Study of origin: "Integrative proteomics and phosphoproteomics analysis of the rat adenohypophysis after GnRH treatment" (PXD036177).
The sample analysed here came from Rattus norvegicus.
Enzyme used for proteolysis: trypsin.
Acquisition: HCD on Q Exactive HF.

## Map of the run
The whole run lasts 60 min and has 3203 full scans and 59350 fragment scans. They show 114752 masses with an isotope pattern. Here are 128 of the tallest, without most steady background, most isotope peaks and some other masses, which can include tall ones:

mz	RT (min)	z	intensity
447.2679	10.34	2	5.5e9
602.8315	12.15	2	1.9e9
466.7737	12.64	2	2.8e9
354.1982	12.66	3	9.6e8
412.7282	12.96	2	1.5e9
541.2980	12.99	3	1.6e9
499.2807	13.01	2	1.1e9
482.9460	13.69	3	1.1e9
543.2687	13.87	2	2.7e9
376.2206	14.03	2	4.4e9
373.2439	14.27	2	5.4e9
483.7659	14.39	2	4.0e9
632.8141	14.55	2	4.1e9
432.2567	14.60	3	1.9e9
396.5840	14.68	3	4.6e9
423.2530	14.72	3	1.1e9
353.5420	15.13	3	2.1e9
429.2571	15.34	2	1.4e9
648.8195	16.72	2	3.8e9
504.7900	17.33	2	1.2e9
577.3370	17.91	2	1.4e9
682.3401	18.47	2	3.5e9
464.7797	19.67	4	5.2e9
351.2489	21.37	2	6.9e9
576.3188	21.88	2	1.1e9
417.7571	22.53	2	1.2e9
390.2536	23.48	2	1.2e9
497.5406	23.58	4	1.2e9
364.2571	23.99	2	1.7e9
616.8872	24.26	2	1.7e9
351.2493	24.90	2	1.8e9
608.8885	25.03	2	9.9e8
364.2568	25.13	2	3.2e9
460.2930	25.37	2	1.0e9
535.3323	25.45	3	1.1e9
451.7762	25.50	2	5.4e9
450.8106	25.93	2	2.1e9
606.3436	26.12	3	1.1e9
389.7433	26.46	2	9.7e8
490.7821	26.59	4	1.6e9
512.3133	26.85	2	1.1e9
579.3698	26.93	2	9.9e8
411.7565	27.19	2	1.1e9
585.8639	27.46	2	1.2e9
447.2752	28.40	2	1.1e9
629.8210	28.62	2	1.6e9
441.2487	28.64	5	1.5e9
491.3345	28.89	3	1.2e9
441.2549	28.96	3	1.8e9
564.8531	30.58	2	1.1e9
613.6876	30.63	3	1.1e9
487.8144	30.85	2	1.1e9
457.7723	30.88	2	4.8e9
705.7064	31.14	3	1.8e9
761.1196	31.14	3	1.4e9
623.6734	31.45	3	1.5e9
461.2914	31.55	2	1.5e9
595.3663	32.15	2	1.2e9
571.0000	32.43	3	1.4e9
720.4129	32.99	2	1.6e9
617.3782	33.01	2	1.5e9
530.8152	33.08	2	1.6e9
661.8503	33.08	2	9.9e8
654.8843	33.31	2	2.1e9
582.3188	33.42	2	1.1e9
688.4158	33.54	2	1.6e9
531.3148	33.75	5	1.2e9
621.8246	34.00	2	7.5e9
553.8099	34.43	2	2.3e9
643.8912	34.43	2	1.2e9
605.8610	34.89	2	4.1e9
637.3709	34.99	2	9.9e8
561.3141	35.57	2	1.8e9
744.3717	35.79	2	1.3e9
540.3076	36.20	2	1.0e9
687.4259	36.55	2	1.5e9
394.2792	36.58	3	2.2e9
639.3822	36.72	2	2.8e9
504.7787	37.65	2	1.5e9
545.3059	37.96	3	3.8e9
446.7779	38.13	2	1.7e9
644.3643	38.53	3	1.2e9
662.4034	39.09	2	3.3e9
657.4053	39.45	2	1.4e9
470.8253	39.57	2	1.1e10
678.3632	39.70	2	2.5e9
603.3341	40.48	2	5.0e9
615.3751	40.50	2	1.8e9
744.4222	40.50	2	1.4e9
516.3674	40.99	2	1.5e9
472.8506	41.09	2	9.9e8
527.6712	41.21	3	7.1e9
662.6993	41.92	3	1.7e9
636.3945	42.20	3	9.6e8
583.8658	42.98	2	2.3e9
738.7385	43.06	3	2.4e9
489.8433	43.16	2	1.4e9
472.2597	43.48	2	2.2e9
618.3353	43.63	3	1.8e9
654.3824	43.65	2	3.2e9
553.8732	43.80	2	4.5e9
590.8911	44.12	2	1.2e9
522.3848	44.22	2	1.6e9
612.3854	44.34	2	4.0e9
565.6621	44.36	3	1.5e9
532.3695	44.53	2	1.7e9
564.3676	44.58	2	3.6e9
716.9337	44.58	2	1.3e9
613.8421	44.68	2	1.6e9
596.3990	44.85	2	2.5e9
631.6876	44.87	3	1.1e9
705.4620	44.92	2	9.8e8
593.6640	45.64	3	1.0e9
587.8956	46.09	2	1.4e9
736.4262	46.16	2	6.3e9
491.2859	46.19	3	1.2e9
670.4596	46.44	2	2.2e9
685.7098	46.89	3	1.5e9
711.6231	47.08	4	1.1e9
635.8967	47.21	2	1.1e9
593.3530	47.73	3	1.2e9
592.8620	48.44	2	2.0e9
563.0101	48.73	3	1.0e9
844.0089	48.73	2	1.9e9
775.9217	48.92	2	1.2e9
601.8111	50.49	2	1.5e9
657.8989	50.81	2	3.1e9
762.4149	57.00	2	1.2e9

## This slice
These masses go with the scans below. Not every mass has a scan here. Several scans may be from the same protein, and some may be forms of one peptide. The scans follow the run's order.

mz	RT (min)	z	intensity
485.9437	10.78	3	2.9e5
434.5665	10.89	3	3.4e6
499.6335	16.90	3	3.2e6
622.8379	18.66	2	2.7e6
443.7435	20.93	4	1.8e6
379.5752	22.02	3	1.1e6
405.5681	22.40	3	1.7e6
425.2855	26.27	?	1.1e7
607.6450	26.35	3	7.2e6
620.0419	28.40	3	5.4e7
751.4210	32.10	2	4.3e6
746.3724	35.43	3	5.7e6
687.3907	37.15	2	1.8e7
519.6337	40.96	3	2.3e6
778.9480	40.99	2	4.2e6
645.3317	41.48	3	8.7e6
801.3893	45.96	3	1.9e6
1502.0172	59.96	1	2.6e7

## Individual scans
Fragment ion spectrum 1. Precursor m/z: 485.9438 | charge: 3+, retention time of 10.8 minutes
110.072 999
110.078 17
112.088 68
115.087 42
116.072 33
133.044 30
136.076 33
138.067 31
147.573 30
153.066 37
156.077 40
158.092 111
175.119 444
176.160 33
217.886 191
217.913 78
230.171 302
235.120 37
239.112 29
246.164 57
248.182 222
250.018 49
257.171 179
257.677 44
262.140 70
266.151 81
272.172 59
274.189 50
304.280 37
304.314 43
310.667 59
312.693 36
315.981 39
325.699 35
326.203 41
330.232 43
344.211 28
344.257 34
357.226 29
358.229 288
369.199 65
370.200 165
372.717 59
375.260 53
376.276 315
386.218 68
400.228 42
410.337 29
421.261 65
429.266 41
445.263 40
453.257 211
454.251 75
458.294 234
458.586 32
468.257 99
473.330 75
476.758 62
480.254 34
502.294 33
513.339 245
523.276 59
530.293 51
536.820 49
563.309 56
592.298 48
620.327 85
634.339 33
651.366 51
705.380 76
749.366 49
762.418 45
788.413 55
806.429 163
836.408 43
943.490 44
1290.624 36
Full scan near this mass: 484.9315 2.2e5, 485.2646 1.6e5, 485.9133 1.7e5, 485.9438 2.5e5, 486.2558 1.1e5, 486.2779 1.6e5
Candidate sequences:
  [+229.1629]-C[+57.0215]TTLTHHK[+229.1629] (95%)
Fragment annotation: imm. H (110.072); imm. C(cam) (133.044); whole tag (230.171); y2++ (257.171); y3++ (325.699); y1 (376.276); y2 (513.339); b3 (592.298); b4 (705.380); b5-H2O (788.413); b5 (806.429); b6 (943.490)

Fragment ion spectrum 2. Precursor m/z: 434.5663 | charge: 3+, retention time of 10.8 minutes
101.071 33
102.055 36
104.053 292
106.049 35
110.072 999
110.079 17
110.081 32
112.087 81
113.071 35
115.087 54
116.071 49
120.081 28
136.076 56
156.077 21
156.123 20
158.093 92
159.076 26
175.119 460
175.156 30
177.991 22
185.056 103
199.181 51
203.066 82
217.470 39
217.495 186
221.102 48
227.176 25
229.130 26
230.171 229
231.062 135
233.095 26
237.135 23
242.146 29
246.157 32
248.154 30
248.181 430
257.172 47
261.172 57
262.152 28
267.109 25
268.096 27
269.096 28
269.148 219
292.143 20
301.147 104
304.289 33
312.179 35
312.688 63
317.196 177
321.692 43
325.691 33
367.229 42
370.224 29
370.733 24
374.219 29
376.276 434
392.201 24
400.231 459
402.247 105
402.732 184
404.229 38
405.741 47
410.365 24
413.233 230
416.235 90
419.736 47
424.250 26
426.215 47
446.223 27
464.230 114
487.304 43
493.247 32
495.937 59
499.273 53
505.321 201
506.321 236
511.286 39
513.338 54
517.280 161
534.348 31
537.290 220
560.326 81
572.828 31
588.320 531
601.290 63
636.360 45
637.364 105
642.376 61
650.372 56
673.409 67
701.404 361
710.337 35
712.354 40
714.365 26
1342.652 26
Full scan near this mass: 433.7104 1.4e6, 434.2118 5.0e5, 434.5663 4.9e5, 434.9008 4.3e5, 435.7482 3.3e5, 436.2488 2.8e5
Candidate sequences:
  [+229.1629]-GETALHM[+15.9949]AAR (99%)
Fragment annotation: imm. E (102.055); imm. M (104.053); imm. H (110.072); imm. R-NH3 (112.087); y1-NH3 (158.093); y1 (175.119); y2-NH3 (229.130); whole tag (230.171); y2 (246.157); y5-CH4SO++ (269.148); y5++ (301.147); y3 (317.196); y4-CH4SO (400.231); prec-CH4SO+++ (413.233); b2 (416.235); b6++ (419.736); y4 (464.230); b7++ (493.247); b3-H2O (499.273); b3 (517.280); y5-CH4SO (537.290); a4 (560.326); b4 (588.320); y5 (601.290); y6-CH4SO (650.372); a5 (673.409); b5 (701.404); y6 (714.365)

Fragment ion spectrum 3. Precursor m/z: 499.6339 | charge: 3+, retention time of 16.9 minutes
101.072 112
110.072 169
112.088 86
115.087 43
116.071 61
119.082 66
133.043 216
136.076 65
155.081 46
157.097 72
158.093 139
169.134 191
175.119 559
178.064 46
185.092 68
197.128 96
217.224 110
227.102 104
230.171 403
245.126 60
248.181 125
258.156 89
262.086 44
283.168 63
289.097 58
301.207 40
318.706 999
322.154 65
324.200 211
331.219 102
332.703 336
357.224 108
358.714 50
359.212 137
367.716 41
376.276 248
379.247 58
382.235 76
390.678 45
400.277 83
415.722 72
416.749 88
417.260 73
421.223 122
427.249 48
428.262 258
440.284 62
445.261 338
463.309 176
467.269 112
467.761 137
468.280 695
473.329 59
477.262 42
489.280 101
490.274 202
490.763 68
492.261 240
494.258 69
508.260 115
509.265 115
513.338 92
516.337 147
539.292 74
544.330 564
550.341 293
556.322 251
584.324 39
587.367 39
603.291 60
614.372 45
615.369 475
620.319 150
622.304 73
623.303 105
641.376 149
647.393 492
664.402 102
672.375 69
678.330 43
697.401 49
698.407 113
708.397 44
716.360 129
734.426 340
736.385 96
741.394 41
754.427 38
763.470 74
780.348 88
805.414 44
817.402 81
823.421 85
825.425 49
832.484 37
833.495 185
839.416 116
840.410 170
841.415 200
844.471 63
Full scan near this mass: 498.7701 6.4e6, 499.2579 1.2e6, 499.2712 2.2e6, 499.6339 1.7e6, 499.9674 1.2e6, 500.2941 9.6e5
Candidate sequences:
  [+229.1629]-THPVVSPSSK[+229.1629] (99%)
Fragment annotation: imm. H (110.072); whole tag (230.171); b3++ (283.168); y4++ (324.200); b1 (331.219); b4++ (332.703); y5-H2O++ (358.714); y5++ (367.716); y1 (376.276); b5++ (382.235); b6-H2O++ (416.749); a2 (440.284); y2 (463.309); b2 (468.280); y3 (550.341); y4 (647.393); b4 (664.402); y5 (734.426); b5 (763.470); b6-H2O (832.484); y6 (833.495)

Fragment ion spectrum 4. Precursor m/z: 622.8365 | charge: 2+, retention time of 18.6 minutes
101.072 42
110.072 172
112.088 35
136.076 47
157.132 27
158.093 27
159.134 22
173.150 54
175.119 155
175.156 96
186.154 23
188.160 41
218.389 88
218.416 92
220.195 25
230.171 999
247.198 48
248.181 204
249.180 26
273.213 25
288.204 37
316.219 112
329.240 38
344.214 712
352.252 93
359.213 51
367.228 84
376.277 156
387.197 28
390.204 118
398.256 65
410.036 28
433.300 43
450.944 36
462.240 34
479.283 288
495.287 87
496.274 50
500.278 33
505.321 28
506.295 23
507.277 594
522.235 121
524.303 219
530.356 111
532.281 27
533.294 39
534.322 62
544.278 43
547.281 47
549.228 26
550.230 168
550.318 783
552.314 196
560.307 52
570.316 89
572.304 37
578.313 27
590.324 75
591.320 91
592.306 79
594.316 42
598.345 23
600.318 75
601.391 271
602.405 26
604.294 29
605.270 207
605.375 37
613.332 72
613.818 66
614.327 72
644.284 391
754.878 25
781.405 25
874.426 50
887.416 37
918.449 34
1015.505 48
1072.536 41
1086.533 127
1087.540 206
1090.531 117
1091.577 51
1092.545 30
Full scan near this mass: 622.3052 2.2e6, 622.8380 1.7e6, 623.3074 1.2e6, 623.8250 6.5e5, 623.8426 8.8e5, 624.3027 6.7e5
Candidate sequences: unknown

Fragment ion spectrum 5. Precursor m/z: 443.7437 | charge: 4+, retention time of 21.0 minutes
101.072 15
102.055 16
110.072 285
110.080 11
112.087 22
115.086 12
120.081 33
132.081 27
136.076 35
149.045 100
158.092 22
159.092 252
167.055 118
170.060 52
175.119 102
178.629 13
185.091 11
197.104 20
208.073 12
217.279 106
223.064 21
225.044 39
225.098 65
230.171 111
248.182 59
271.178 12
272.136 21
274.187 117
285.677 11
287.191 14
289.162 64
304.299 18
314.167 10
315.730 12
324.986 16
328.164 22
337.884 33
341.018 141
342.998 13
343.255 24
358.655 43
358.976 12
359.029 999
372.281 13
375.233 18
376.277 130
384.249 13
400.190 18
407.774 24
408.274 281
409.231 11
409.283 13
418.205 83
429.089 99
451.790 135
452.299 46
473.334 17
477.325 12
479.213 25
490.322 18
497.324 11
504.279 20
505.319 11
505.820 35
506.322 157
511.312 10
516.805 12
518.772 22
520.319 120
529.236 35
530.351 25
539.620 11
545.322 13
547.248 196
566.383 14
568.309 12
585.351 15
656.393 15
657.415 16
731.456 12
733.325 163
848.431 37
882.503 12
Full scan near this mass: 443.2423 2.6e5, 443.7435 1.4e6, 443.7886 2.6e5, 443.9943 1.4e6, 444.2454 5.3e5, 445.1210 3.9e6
Candidate sequences:
  [+229.1629]-LK[+229.1629]DSHWEENR (99%)
Fragment annotation: imm. E (102.055); imm. H (110.072); imm. R-NH3 (112.087); y1-NH3 (158.092); imm. W (159.092); y1 (175.119); whole tag (230.171); y2-NH3 (272.136); y2 (289.162); b1 (343.255); y5-NH3++ (358.655); y3-H2O (400.190); b3++ (408.274); y3 (418.205); b4++ (451.790); y7++ (479.213); b5-H2O++ (511.312); b5++ (520.319); y4-H2O (529.236); y4 (547.248); y5 (733.325)

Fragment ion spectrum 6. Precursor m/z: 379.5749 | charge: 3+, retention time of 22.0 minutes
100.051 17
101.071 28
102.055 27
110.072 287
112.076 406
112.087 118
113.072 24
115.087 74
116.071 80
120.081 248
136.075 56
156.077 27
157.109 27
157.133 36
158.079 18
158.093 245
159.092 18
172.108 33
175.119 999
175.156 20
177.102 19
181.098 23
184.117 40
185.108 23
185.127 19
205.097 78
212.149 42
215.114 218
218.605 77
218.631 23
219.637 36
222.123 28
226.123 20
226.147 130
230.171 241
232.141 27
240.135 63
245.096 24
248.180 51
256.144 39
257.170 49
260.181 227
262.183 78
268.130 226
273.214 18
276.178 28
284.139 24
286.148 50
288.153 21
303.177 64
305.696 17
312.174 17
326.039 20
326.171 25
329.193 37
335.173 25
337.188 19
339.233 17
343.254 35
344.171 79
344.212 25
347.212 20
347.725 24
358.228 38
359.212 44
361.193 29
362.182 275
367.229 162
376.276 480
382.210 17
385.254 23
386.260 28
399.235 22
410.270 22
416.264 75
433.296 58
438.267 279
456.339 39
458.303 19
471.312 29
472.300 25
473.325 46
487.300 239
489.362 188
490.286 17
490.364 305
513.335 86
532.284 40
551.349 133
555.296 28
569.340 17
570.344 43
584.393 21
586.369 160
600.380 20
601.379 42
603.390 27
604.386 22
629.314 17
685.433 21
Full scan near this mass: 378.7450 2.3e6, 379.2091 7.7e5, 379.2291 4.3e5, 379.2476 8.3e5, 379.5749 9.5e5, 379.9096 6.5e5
Candidate sequences:
  [+229.1629]-HALVALQR (99%)
Fragment annotation: imm. Q (101.071); imm. H (110.072); imm. R-NH3 (112.087); y1-H2O (157.109); y1-NH3 (158.093); y1 (175.119); b1++ (184.117); b2++ (219.637); whole tag (230.171); b3++ (276.178); y2-NH3 (286.148); y2 (303.177); a1 (339.233); b1 (367.229); y3-NH3 (399.235); a2 (410.270); y3 (416.264); b2 (438.267); y4 (487.300); b3 (551.349); y5-NH3 (569.340); y5 (586.369)

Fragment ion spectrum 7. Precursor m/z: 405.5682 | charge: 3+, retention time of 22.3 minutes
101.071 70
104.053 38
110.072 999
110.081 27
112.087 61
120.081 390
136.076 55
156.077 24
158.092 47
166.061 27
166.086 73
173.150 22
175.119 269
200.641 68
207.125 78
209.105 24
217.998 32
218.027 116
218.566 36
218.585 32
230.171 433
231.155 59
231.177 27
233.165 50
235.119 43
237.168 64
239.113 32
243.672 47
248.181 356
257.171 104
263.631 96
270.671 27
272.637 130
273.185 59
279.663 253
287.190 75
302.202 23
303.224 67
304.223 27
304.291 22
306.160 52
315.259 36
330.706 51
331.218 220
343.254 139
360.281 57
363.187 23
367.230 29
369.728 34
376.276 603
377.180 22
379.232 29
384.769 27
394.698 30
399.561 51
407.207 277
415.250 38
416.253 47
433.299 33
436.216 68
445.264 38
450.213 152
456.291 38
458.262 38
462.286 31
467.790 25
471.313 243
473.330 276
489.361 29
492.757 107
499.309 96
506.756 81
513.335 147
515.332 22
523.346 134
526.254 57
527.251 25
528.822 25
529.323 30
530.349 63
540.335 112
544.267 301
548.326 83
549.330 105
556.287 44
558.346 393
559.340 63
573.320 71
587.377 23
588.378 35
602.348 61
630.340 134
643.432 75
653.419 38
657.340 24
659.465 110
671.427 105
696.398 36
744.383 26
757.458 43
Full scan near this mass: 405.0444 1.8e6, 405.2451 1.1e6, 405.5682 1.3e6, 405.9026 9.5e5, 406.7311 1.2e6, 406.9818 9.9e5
Candidate sequences:
  [+229.1629]-LQSIHTMR (99%)
Fragment annotation: imm. Q (101.071); imm. M (104.053); imm. H (110.072); imm. R-NH3 (112.087); y1-NH3 (158.092); y1 (175.119); whole tag (230.171); y4-H2O++ (263.631); y4++ (272.637); y2 (306.160); a1 (315.259); b1 (343.254); prec-H2O+++ (399.561); y3 (407.207); b2 (471.313); y4-H2O (526.254); a3 (530.349); b3-H2O (540.335); y4 (544.267); b3 (558.346); a4 (643.432); b4-H2O (653.419); b4 (671.427); y6 (744.383)

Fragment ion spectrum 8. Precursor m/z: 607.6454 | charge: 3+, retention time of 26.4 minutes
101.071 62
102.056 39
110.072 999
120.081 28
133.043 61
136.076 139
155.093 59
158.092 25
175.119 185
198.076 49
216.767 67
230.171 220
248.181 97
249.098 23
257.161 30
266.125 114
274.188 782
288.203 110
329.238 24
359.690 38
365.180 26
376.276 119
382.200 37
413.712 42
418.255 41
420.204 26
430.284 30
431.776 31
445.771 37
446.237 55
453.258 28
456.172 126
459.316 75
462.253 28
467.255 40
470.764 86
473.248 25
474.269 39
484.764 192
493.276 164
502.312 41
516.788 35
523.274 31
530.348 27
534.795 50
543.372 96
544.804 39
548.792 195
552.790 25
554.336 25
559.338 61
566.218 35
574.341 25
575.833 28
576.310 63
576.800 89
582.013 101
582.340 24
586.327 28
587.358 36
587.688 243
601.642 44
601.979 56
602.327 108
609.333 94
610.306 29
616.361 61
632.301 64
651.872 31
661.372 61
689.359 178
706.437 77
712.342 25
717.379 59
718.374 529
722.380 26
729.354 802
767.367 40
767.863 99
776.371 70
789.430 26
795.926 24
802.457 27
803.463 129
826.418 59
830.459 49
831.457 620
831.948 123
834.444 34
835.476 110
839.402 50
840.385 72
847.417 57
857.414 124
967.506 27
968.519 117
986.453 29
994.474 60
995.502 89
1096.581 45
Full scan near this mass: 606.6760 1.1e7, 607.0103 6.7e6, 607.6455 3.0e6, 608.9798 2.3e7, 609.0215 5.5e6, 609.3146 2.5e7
Candidate sequences:
  [+229.1629]-VTLYEC[+57.0215]HSQGEIR (99%)
Fragment annotation: imm. Q (101.071); imm. E (102.056); imm. H (110.072); imm. C(cam) (133.043); imm. Y (136.076); y1-NH3 (158.092); y1 (175.119); whole tag (230.171); y2 (288.203); b1 (329.238); y7++ (413.712); b2 (430.284); y4 (474.269); b3 (543.372); prec-H2O+++ (601.642); prec-NH3+++ (601.979); y5 (602.327); b8++ (610.306); y6 (689.359); b4 (706.437); b11++ (767.367); y7 (826.418); b5 (835.476); y8 (986.453); b6 (995.502)

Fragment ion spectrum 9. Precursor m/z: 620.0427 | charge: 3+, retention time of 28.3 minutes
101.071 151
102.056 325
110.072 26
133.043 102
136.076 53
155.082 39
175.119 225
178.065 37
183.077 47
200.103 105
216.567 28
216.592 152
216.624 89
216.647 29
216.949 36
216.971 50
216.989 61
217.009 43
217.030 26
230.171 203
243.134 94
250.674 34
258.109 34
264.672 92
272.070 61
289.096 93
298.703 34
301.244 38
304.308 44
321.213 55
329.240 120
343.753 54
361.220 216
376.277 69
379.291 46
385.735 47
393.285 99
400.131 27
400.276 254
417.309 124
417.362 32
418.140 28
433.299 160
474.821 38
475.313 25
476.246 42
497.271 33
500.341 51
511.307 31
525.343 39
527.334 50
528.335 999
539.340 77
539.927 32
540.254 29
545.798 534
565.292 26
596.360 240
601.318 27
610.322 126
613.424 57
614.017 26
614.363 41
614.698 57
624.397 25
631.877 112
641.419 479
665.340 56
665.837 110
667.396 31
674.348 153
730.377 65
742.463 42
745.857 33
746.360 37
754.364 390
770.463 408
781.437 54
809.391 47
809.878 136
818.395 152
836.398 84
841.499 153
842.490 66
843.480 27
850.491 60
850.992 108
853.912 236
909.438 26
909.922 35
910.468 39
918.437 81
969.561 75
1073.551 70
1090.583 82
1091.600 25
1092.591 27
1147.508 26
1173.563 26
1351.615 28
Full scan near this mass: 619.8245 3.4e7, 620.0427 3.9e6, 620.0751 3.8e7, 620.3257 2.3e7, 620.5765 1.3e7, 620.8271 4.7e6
Candidate sequences:
  [+229.1629]-K[+229.1629]VVYENAYGK[+229.1629] (90%)
Fragment annotation: imm. E (102.056); imm. Y (136.076); whole tag (230.171); b2++ (343.753); y1 (376.277); b3++ (393.285); y2 (433.299); b4++ (474.821); b5++ (539.340); y3 (596.360); prec-NH3+++ (614.363); prec-NH3+++ isotope (614.698); b7++ (631.877); y4 (667.396); y5 (781.437); y6 (910.468); y7 (1073.551)
Another precursor seems to contribute: [+229.1629]-VAQLEAQC[+57.0215]QEPC[+57.0215]K[+229.1629]DSVR (4+), giving y1 (175.119); y3 (361.220); b2 (400.276); y4 (476.246); b3 (528.335); b4 (641.419); b5 (770.463); b6 (841.499); b7 (969.561); y7 (1090.583)

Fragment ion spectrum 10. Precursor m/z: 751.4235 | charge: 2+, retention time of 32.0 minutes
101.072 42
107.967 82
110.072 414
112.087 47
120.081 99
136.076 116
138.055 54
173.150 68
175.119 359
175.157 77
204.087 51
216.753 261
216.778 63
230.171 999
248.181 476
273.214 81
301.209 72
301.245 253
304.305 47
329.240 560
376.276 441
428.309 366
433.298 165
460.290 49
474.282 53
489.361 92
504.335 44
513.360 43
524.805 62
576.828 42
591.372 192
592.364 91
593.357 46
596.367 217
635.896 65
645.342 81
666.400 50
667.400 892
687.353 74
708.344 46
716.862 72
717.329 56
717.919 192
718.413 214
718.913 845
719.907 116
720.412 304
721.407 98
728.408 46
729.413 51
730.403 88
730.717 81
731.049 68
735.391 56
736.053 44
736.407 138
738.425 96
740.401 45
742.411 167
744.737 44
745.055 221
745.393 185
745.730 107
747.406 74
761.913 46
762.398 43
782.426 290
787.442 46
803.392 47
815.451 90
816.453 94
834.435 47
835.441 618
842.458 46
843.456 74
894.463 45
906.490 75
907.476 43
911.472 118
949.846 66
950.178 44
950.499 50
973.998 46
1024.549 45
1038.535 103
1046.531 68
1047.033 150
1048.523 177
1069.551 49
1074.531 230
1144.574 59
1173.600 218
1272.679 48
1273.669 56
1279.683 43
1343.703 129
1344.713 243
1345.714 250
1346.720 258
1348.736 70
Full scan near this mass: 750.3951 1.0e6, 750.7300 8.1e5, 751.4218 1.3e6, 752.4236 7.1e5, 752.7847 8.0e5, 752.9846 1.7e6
Relative to scan 9, this peptide measures about 356.27 Da lighter. Recurring here: that scan's y1, y2, y3 and y4.
Candidate sequences:
  [+229.1629]-VVYEN[+0.9840]AYGK[+229.1629] (99%)
Fragment annotation: imm. Y (136.076); whole tag (230.171); a1 (301.245); b1 (329.240); y1 (376.276); b2 (428.309); y2 (433.298); b3 (591.372); y3 (596.367); y4 (667.400); b4 (720.412); prec-H2O++ (742.411); y5 (782.426); b5 (835.441); b6 (906.490); y6 (911.472); b7 (1069.551); y7 (1074.531); y8 (1173.600)

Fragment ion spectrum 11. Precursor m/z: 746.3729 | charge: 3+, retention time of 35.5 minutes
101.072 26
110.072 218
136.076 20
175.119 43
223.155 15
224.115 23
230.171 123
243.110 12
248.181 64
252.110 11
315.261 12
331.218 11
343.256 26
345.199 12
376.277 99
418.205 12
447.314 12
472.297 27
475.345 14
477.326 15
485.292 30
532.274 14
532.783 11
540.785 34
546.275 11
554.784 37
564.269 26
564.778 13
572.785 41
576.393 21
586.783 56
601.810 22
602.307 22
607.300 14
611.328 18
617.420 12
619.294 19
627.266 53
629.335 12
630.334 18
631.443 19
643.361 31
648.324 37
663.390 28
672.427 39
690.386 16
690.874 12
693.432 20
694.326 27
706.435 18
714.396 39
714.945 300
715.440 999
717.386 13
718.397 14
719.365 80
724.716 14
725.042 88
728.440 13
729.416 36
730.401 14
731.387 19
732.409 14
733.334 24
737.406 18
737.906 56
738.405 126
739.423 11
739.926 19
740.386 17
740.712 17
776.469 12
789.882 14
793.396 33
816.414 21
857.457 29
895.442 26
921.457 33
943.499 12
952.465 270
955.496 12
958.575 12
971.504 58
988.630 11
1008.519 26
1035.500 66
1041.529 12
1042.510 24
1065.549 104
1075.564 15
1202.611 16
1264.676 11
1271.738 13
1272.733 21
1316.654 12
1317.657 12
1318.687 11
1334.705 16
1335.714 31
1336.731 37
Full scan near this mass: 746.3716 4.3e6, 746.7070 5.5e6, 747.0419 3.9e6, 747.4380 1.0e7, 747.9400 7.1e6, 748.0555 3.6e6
Candidate sequences:
  [+229.1629]-M[+15.9949]TESVQNHIGSLNWGYR (99%)
Fragment annotation: imm. Q (101.072); imm. H (110.072); imm. Y (136.076); y1 (175.119); whole tag (230.171); b8++ (586.783); y10++ (601.810); y10++ isotope (602.307); b3 (607.300); b4-CH4SO (630.334); b4 (694.326); prec-CH4SO+++ (725.042); b5 (793.396); b6-CH4SO (857.457); y7 (895.442); b6 (921.457); y8 (952.465); b7-CH4SO (971.504); b7 (1035.500); y9 (1065.549); y10 (1202.611); y11 (1316.654); y11 isotope (1317.657)

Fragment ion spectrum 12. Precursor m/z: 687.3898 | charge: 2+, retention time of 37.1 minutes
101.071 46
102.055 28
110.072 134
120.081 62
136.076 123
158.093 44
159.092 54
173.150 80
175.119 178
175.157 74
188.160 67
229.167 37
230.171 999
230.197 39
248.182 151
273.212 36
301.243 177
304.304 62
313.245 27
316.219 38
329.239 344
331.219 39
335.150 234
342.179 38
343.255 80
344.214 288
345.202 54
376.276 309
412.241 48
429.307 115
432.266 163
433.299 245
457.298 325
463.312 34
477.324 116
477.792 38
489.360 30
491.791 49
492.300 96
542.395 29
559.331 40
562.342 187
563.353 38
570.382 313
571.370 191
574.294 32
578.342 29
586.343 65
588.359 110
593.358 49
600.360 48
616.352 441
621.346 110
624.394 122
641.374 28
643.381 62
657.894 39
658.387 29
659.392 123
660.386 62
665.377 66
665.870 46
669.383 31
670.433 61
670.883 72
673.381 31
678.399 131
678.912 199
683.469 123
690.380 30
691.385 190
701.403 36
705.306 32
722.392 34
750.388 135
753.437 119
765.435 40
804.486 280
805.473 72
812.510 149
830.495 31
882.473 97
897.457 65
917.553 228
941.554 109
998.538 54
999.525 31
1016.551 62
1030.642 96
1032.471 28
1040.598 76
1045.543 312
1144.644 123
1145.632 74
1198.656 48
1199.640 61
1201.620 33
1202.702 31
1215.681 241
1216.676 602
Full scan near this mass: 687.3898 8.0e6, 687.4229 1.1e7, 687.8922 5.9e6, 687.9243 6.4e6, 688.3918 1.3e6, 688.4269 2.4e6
Candidate sequences:
  [+229.1629]-VYEEFTK[+229.1629] (99%)
Fragment annotation: imm. E (102.055); imm. F (120.081); imm. Y (136.076); whole tag (230.171); a1 (301.243); b1 (329.239); y1 (376.276); y2 (477.324); b2 (492.300); b3 (621.346); y3 (624.394); a4 (722.392); b4 (750.388); y4 (753.437); y5 (882.473); b5 (897.457); y6 (1045.543)

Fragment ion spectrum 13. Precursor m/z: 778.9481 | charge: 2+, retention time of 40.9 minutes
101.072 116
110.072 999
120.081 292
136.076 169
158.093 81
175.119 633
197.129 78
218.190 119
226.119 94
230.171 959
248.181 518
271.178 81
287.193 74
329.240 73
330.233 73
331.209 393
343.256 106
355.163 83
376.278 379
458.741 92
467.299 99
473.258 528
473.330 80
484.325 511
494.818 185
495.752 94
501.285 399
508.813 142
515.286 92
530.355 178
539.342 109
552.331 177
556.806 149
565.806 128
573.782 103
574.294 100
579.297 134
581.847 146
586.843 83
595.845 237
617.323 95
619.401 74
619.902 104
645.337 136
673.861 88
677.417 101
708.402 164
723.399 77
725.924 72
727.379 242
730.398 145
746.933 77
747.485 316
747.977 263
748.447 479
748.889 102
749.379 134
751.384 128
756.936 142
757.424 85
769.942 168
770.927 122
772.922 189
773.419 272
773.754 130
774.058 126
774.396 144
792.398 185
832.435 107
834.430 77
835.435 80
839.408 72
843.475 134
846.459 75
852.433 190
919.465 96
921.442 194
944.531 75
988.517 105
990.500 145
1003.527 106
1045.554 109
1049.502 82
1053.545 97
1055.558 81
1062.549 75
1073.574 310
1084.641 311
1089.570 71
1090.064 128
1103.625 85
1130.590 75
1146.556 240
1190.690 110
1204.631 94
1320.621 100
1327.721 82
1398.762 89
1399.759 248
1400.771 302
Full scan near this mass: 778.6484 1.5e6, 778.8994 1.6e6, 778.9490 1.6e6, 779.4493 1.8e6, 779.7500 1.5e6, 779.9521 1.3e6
Candidate sequences:
  [+229.1629]-GADSGLLTEPVIR (99%)
Fragment annotation: y1-NH3 (158.093); y1 (175.119); whole tag (230.171); y2-NH3 (271.178); b1 (287.193); a2 (330.233); y4-NH3 (467.299); b3 (473.258); y4 (484.325); b6 (730.398); prec-H2O++ (769.942); b7 (843.475); b8 (944.531); b9-H2O (1055.558); b9 (1073.574); y10 (1084.641)

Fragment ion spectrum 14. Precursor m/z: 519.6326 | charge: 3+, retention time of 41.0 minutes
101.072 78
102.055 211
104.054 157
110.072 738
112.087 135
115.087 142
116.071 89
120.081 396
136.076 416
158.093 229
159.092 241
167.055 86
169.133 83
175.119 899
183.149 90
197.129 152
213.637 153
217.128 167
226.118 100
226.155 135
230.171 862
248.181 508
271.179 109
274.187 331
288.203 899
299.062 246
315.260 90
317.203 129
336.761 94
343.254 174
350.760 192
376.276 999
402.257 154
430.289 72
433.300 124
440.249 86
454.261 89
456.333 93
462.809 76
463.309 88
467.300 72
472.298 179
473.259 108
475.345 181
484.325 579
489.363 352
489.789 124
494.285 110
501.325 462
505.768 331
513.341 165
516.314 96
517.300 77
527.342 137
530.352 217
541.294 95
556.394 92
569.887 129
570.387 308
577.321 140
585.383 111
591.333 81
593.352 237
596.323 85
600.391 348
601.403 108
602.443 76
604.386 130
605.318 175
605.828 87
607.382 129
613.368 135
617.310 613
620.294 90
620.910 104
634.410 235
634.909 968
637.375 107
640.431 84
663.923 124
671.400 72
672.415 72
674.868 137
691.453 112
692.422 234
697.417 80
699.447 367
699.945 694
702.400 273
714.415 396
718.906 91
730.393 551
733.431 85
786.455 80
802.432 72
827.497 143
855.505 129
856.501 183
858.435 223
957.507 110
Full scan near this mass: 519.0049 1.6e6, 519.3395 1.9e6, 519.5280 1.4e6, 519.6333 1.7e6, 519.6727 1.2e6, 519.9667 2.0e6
Same neutral mass as scan 13, in a different charge state and at about the same time. Shared peaks include that scan's b3, b6, y1 and y4.
Candidate sequences:
  [+229.1629]-GADSGLLTEPVIR (99%)
Fragment annotation: imm. E (102.055); imm. R-NH3 (112.087); y1-NH3 (158.093); y1 (175.119); whole tag (230.171); y2-NH3 (271.179); y2 (288.203); y4-NH3 (467.300); b3 (473.259); y4 (484.325); y11-H2O++ (591.333); y5 (613.368); b5 (617.310); a6 (702.400); y6 (714.415); b6 (730.393); y7 (827.497)

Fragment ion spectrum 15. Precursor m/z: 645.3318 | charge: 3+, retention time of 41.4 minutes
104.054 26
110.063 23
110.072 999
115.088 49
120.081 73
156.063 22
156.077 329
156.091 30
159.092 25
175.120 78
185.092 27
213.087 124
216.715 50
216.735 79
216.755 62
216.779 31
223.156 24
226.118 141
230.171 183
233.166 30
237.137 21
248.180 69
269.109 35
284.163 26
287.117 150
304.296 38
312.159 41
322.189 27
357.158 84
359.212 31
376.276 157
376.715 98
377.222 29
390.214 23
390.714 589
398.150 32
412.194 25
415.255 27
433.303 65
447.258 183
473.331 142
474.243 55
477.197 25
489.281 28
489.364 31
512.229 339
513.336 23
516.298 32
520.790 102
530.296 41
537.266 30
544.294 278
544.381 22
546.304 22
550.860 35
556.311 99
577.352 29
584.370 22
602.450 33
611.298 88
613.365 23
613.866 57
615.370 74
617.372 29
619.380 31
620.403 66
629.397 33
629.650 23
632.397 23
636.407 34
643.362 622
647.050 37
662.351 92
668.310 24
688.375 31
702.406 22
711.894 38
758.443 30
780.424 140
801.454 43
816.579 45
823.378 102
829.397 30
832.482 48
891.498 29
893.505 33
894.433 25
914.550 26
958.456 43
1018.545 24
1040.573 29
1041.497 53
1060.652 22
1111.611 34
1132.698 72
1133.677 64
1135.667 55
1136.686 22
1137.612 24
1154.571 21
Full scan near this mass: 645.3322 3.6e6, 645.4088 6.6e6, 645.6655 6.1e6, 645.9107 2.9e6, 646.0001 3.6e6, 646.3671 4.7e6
Candidate sequences:
  [+229.1629]-GGAEVHIFAPDVPQMH (99%)
Fragment annotation: imm. M (104.054); imm. H (110.072); imm. F (120.081); y1 (156.077); int(PD-CO) (185.092); int(PD) (213.087); int(PQ) (226.118); whole tag (230.171); int(VH) (237.137); y2-H2O (269.109); y2 (287.117); int(PQM) (357.158); b6++ (390.714); y3-NH3 (398.150); y7++ (412.194); b3 (415.255); b7++ (447.258); y4 (512.229); a4 (516.298); b8++ (520.790); int(PDVPQ) (537.266); b4 (544.294); b9++ (556.311); y5 (611.298); a5 (615.370); b5 (643.362); b11++ (662.351); int(PDVPQM) (668.310); b6 (780.424); y7 (823.378); b7 (893.505); b8 (1040.573); b9 (1111.611); y10 (1154.571)

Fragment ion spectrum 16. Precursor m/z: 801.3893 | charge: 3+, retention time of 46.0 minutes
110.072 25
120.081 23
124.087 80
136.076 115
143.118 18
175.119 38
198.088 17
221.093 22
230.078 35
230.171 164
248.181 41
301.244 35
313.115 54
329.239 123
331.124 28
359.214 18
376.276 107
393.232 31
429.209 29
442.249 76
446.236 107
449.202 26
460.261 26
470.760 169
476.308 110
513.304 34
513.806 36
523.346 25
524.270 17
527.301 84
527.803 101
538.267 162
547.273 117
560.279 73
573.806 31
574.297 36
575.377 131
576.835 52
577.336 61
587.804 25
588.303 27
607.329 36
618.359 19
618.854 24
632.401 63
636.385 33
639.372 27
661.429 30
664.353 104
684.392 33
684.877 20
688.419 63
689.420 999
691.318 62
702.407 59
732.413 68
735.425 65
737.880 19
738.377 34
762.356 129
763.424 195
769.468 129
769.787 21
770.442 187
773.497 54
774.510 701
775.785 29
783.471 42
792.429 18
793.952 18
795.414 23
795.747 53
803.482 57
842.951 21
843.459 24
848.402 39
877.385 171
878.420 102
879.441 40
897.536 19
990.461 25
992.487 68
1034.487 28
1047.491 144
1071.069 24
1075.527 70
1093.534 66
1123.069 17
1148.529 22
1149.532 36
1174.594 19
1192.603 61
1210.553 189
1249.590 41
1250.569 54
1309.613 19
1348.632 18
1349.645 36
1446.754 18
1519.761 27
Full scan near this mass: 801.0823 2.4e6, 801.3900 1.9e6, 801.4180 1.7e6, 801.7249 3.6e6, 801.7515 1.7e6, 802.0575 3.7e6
Candidate sequences:
  [+229.1629]-ETFGVNN[+0.9840]TVYGIDAMNPSSR (60%)
  [+229.1629]-ETFGVN[+0.9840]NTVYGIDAMNPSSR (35%)
Fragment annotation (top candidate): imm. F (120.081); imm. Y (136.076); y1 (175.119); whole tag (230.171); int(NN[+0.9840]T-H2O) (313.115); int(NN[+0.9840]T) (331.124); b1 (359.214); y4-NH3 (429.209); b2-H2O (442.249); y4 (446.236); int(YGID) (449.202); b2 (460.261); y5 (560.279); b3 (607.329); b4 (664.353); y6 (691.318); a5 (735.425); y7 (762.356); b5 (763.424); y8 (877.385); y9 (990.461); b7 (992.487); y10 (1047.491); b8-H2O (1075.527); b8 (1093.534); b9-H2O (1174.594); b9 (1192.603); y11 (1210.553); y12 (1309.613)

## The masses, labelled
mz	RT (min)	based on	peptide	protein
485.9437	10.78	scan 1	[+229.1629]-C[+57.0215]TTLTHHK[+229.1629]	Eed
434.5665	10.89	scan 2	[+229.1629]-GETALHM[+15.9949]AAR	Ank2
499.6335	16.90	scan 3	[+229.1629]-THPVVSPSSK[+229.1629]	Ank2
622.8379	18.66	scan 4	not assigned	-
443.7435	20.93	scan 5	[+229.1629]-LK[+229.1629]DSHWEENR	Scaf11
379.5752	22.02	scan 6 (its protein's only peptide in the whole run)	[+229.1629]-HALVALQR	Pde2a (rests on one peptide)
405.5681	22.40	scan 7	[+229.1629]-LQSIHTMR	Ints4
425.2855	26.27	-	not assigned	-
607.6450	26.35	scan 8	[+229.1629]-VTLYEC[+57.0215]HSQGEIR	Eed
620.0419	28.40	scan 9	[+229.1629]-K[+229.1629]VVYENAYGK[+229.1629]	Txnrd1
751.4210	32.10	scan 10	[+229.1629]-VVYEN[+0.9840]AYGK[+229.1629]	Txnrd1
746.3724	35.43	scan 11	[+229.1629]-M[+15.9949]TESVQNHIGSLNWGYR	Txnrd1
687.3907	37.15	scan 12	[+229.1629]-VYEEFTK[+229.1629]	Ints4
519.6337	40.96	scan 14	[+229.1629]-GADSGLLTEPVIR	Ank2
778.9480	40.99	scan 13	[+229.1629]-GADSGLLTEPVIR	Ank2
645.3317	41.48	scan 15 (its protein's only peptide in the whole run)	[+229.1629]-GGAEVHIFAPDVPQMH	ES1 protein homolog, mitochondrial (P56571) (rests on one peptide)
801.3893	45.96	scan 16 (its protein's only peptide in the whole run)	[+229.1629]-ETFGVNN[+0.9840]TVYGIDAMNPSSR (site uncertain)	Eif3j (rests on one peptide)
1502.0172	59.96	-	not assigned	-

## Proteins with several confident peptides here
- Scans 1 and 8: 2 peptides of Polycomb protein EED (Eed, A0A8J8YPE2). These scans cover residues 180-192 and 460-467 of its 500 residues.
- Scans 2, 3, 13 and 14: 3 peptides of Ankyrin 2 (Ank2, A0A0G2KAS9). These scans cover residues 479-488, 1820-1829 and 2688-2700 of its 4013 residues.
- Scans 7 and 12: 2 peptides of Integrator complex subunit 4 (Ints4, A0ABK0M8R3). These scans cover residues 9-15 and 430-437 of its 967 residues.
- Scans 9, 10 and 11: 3 peptides of Thioredoxin reductase 1, cytoplasmic (Txnrd1, O89049). These scans cover residues 101-117 and 124-133 of its 499 residues.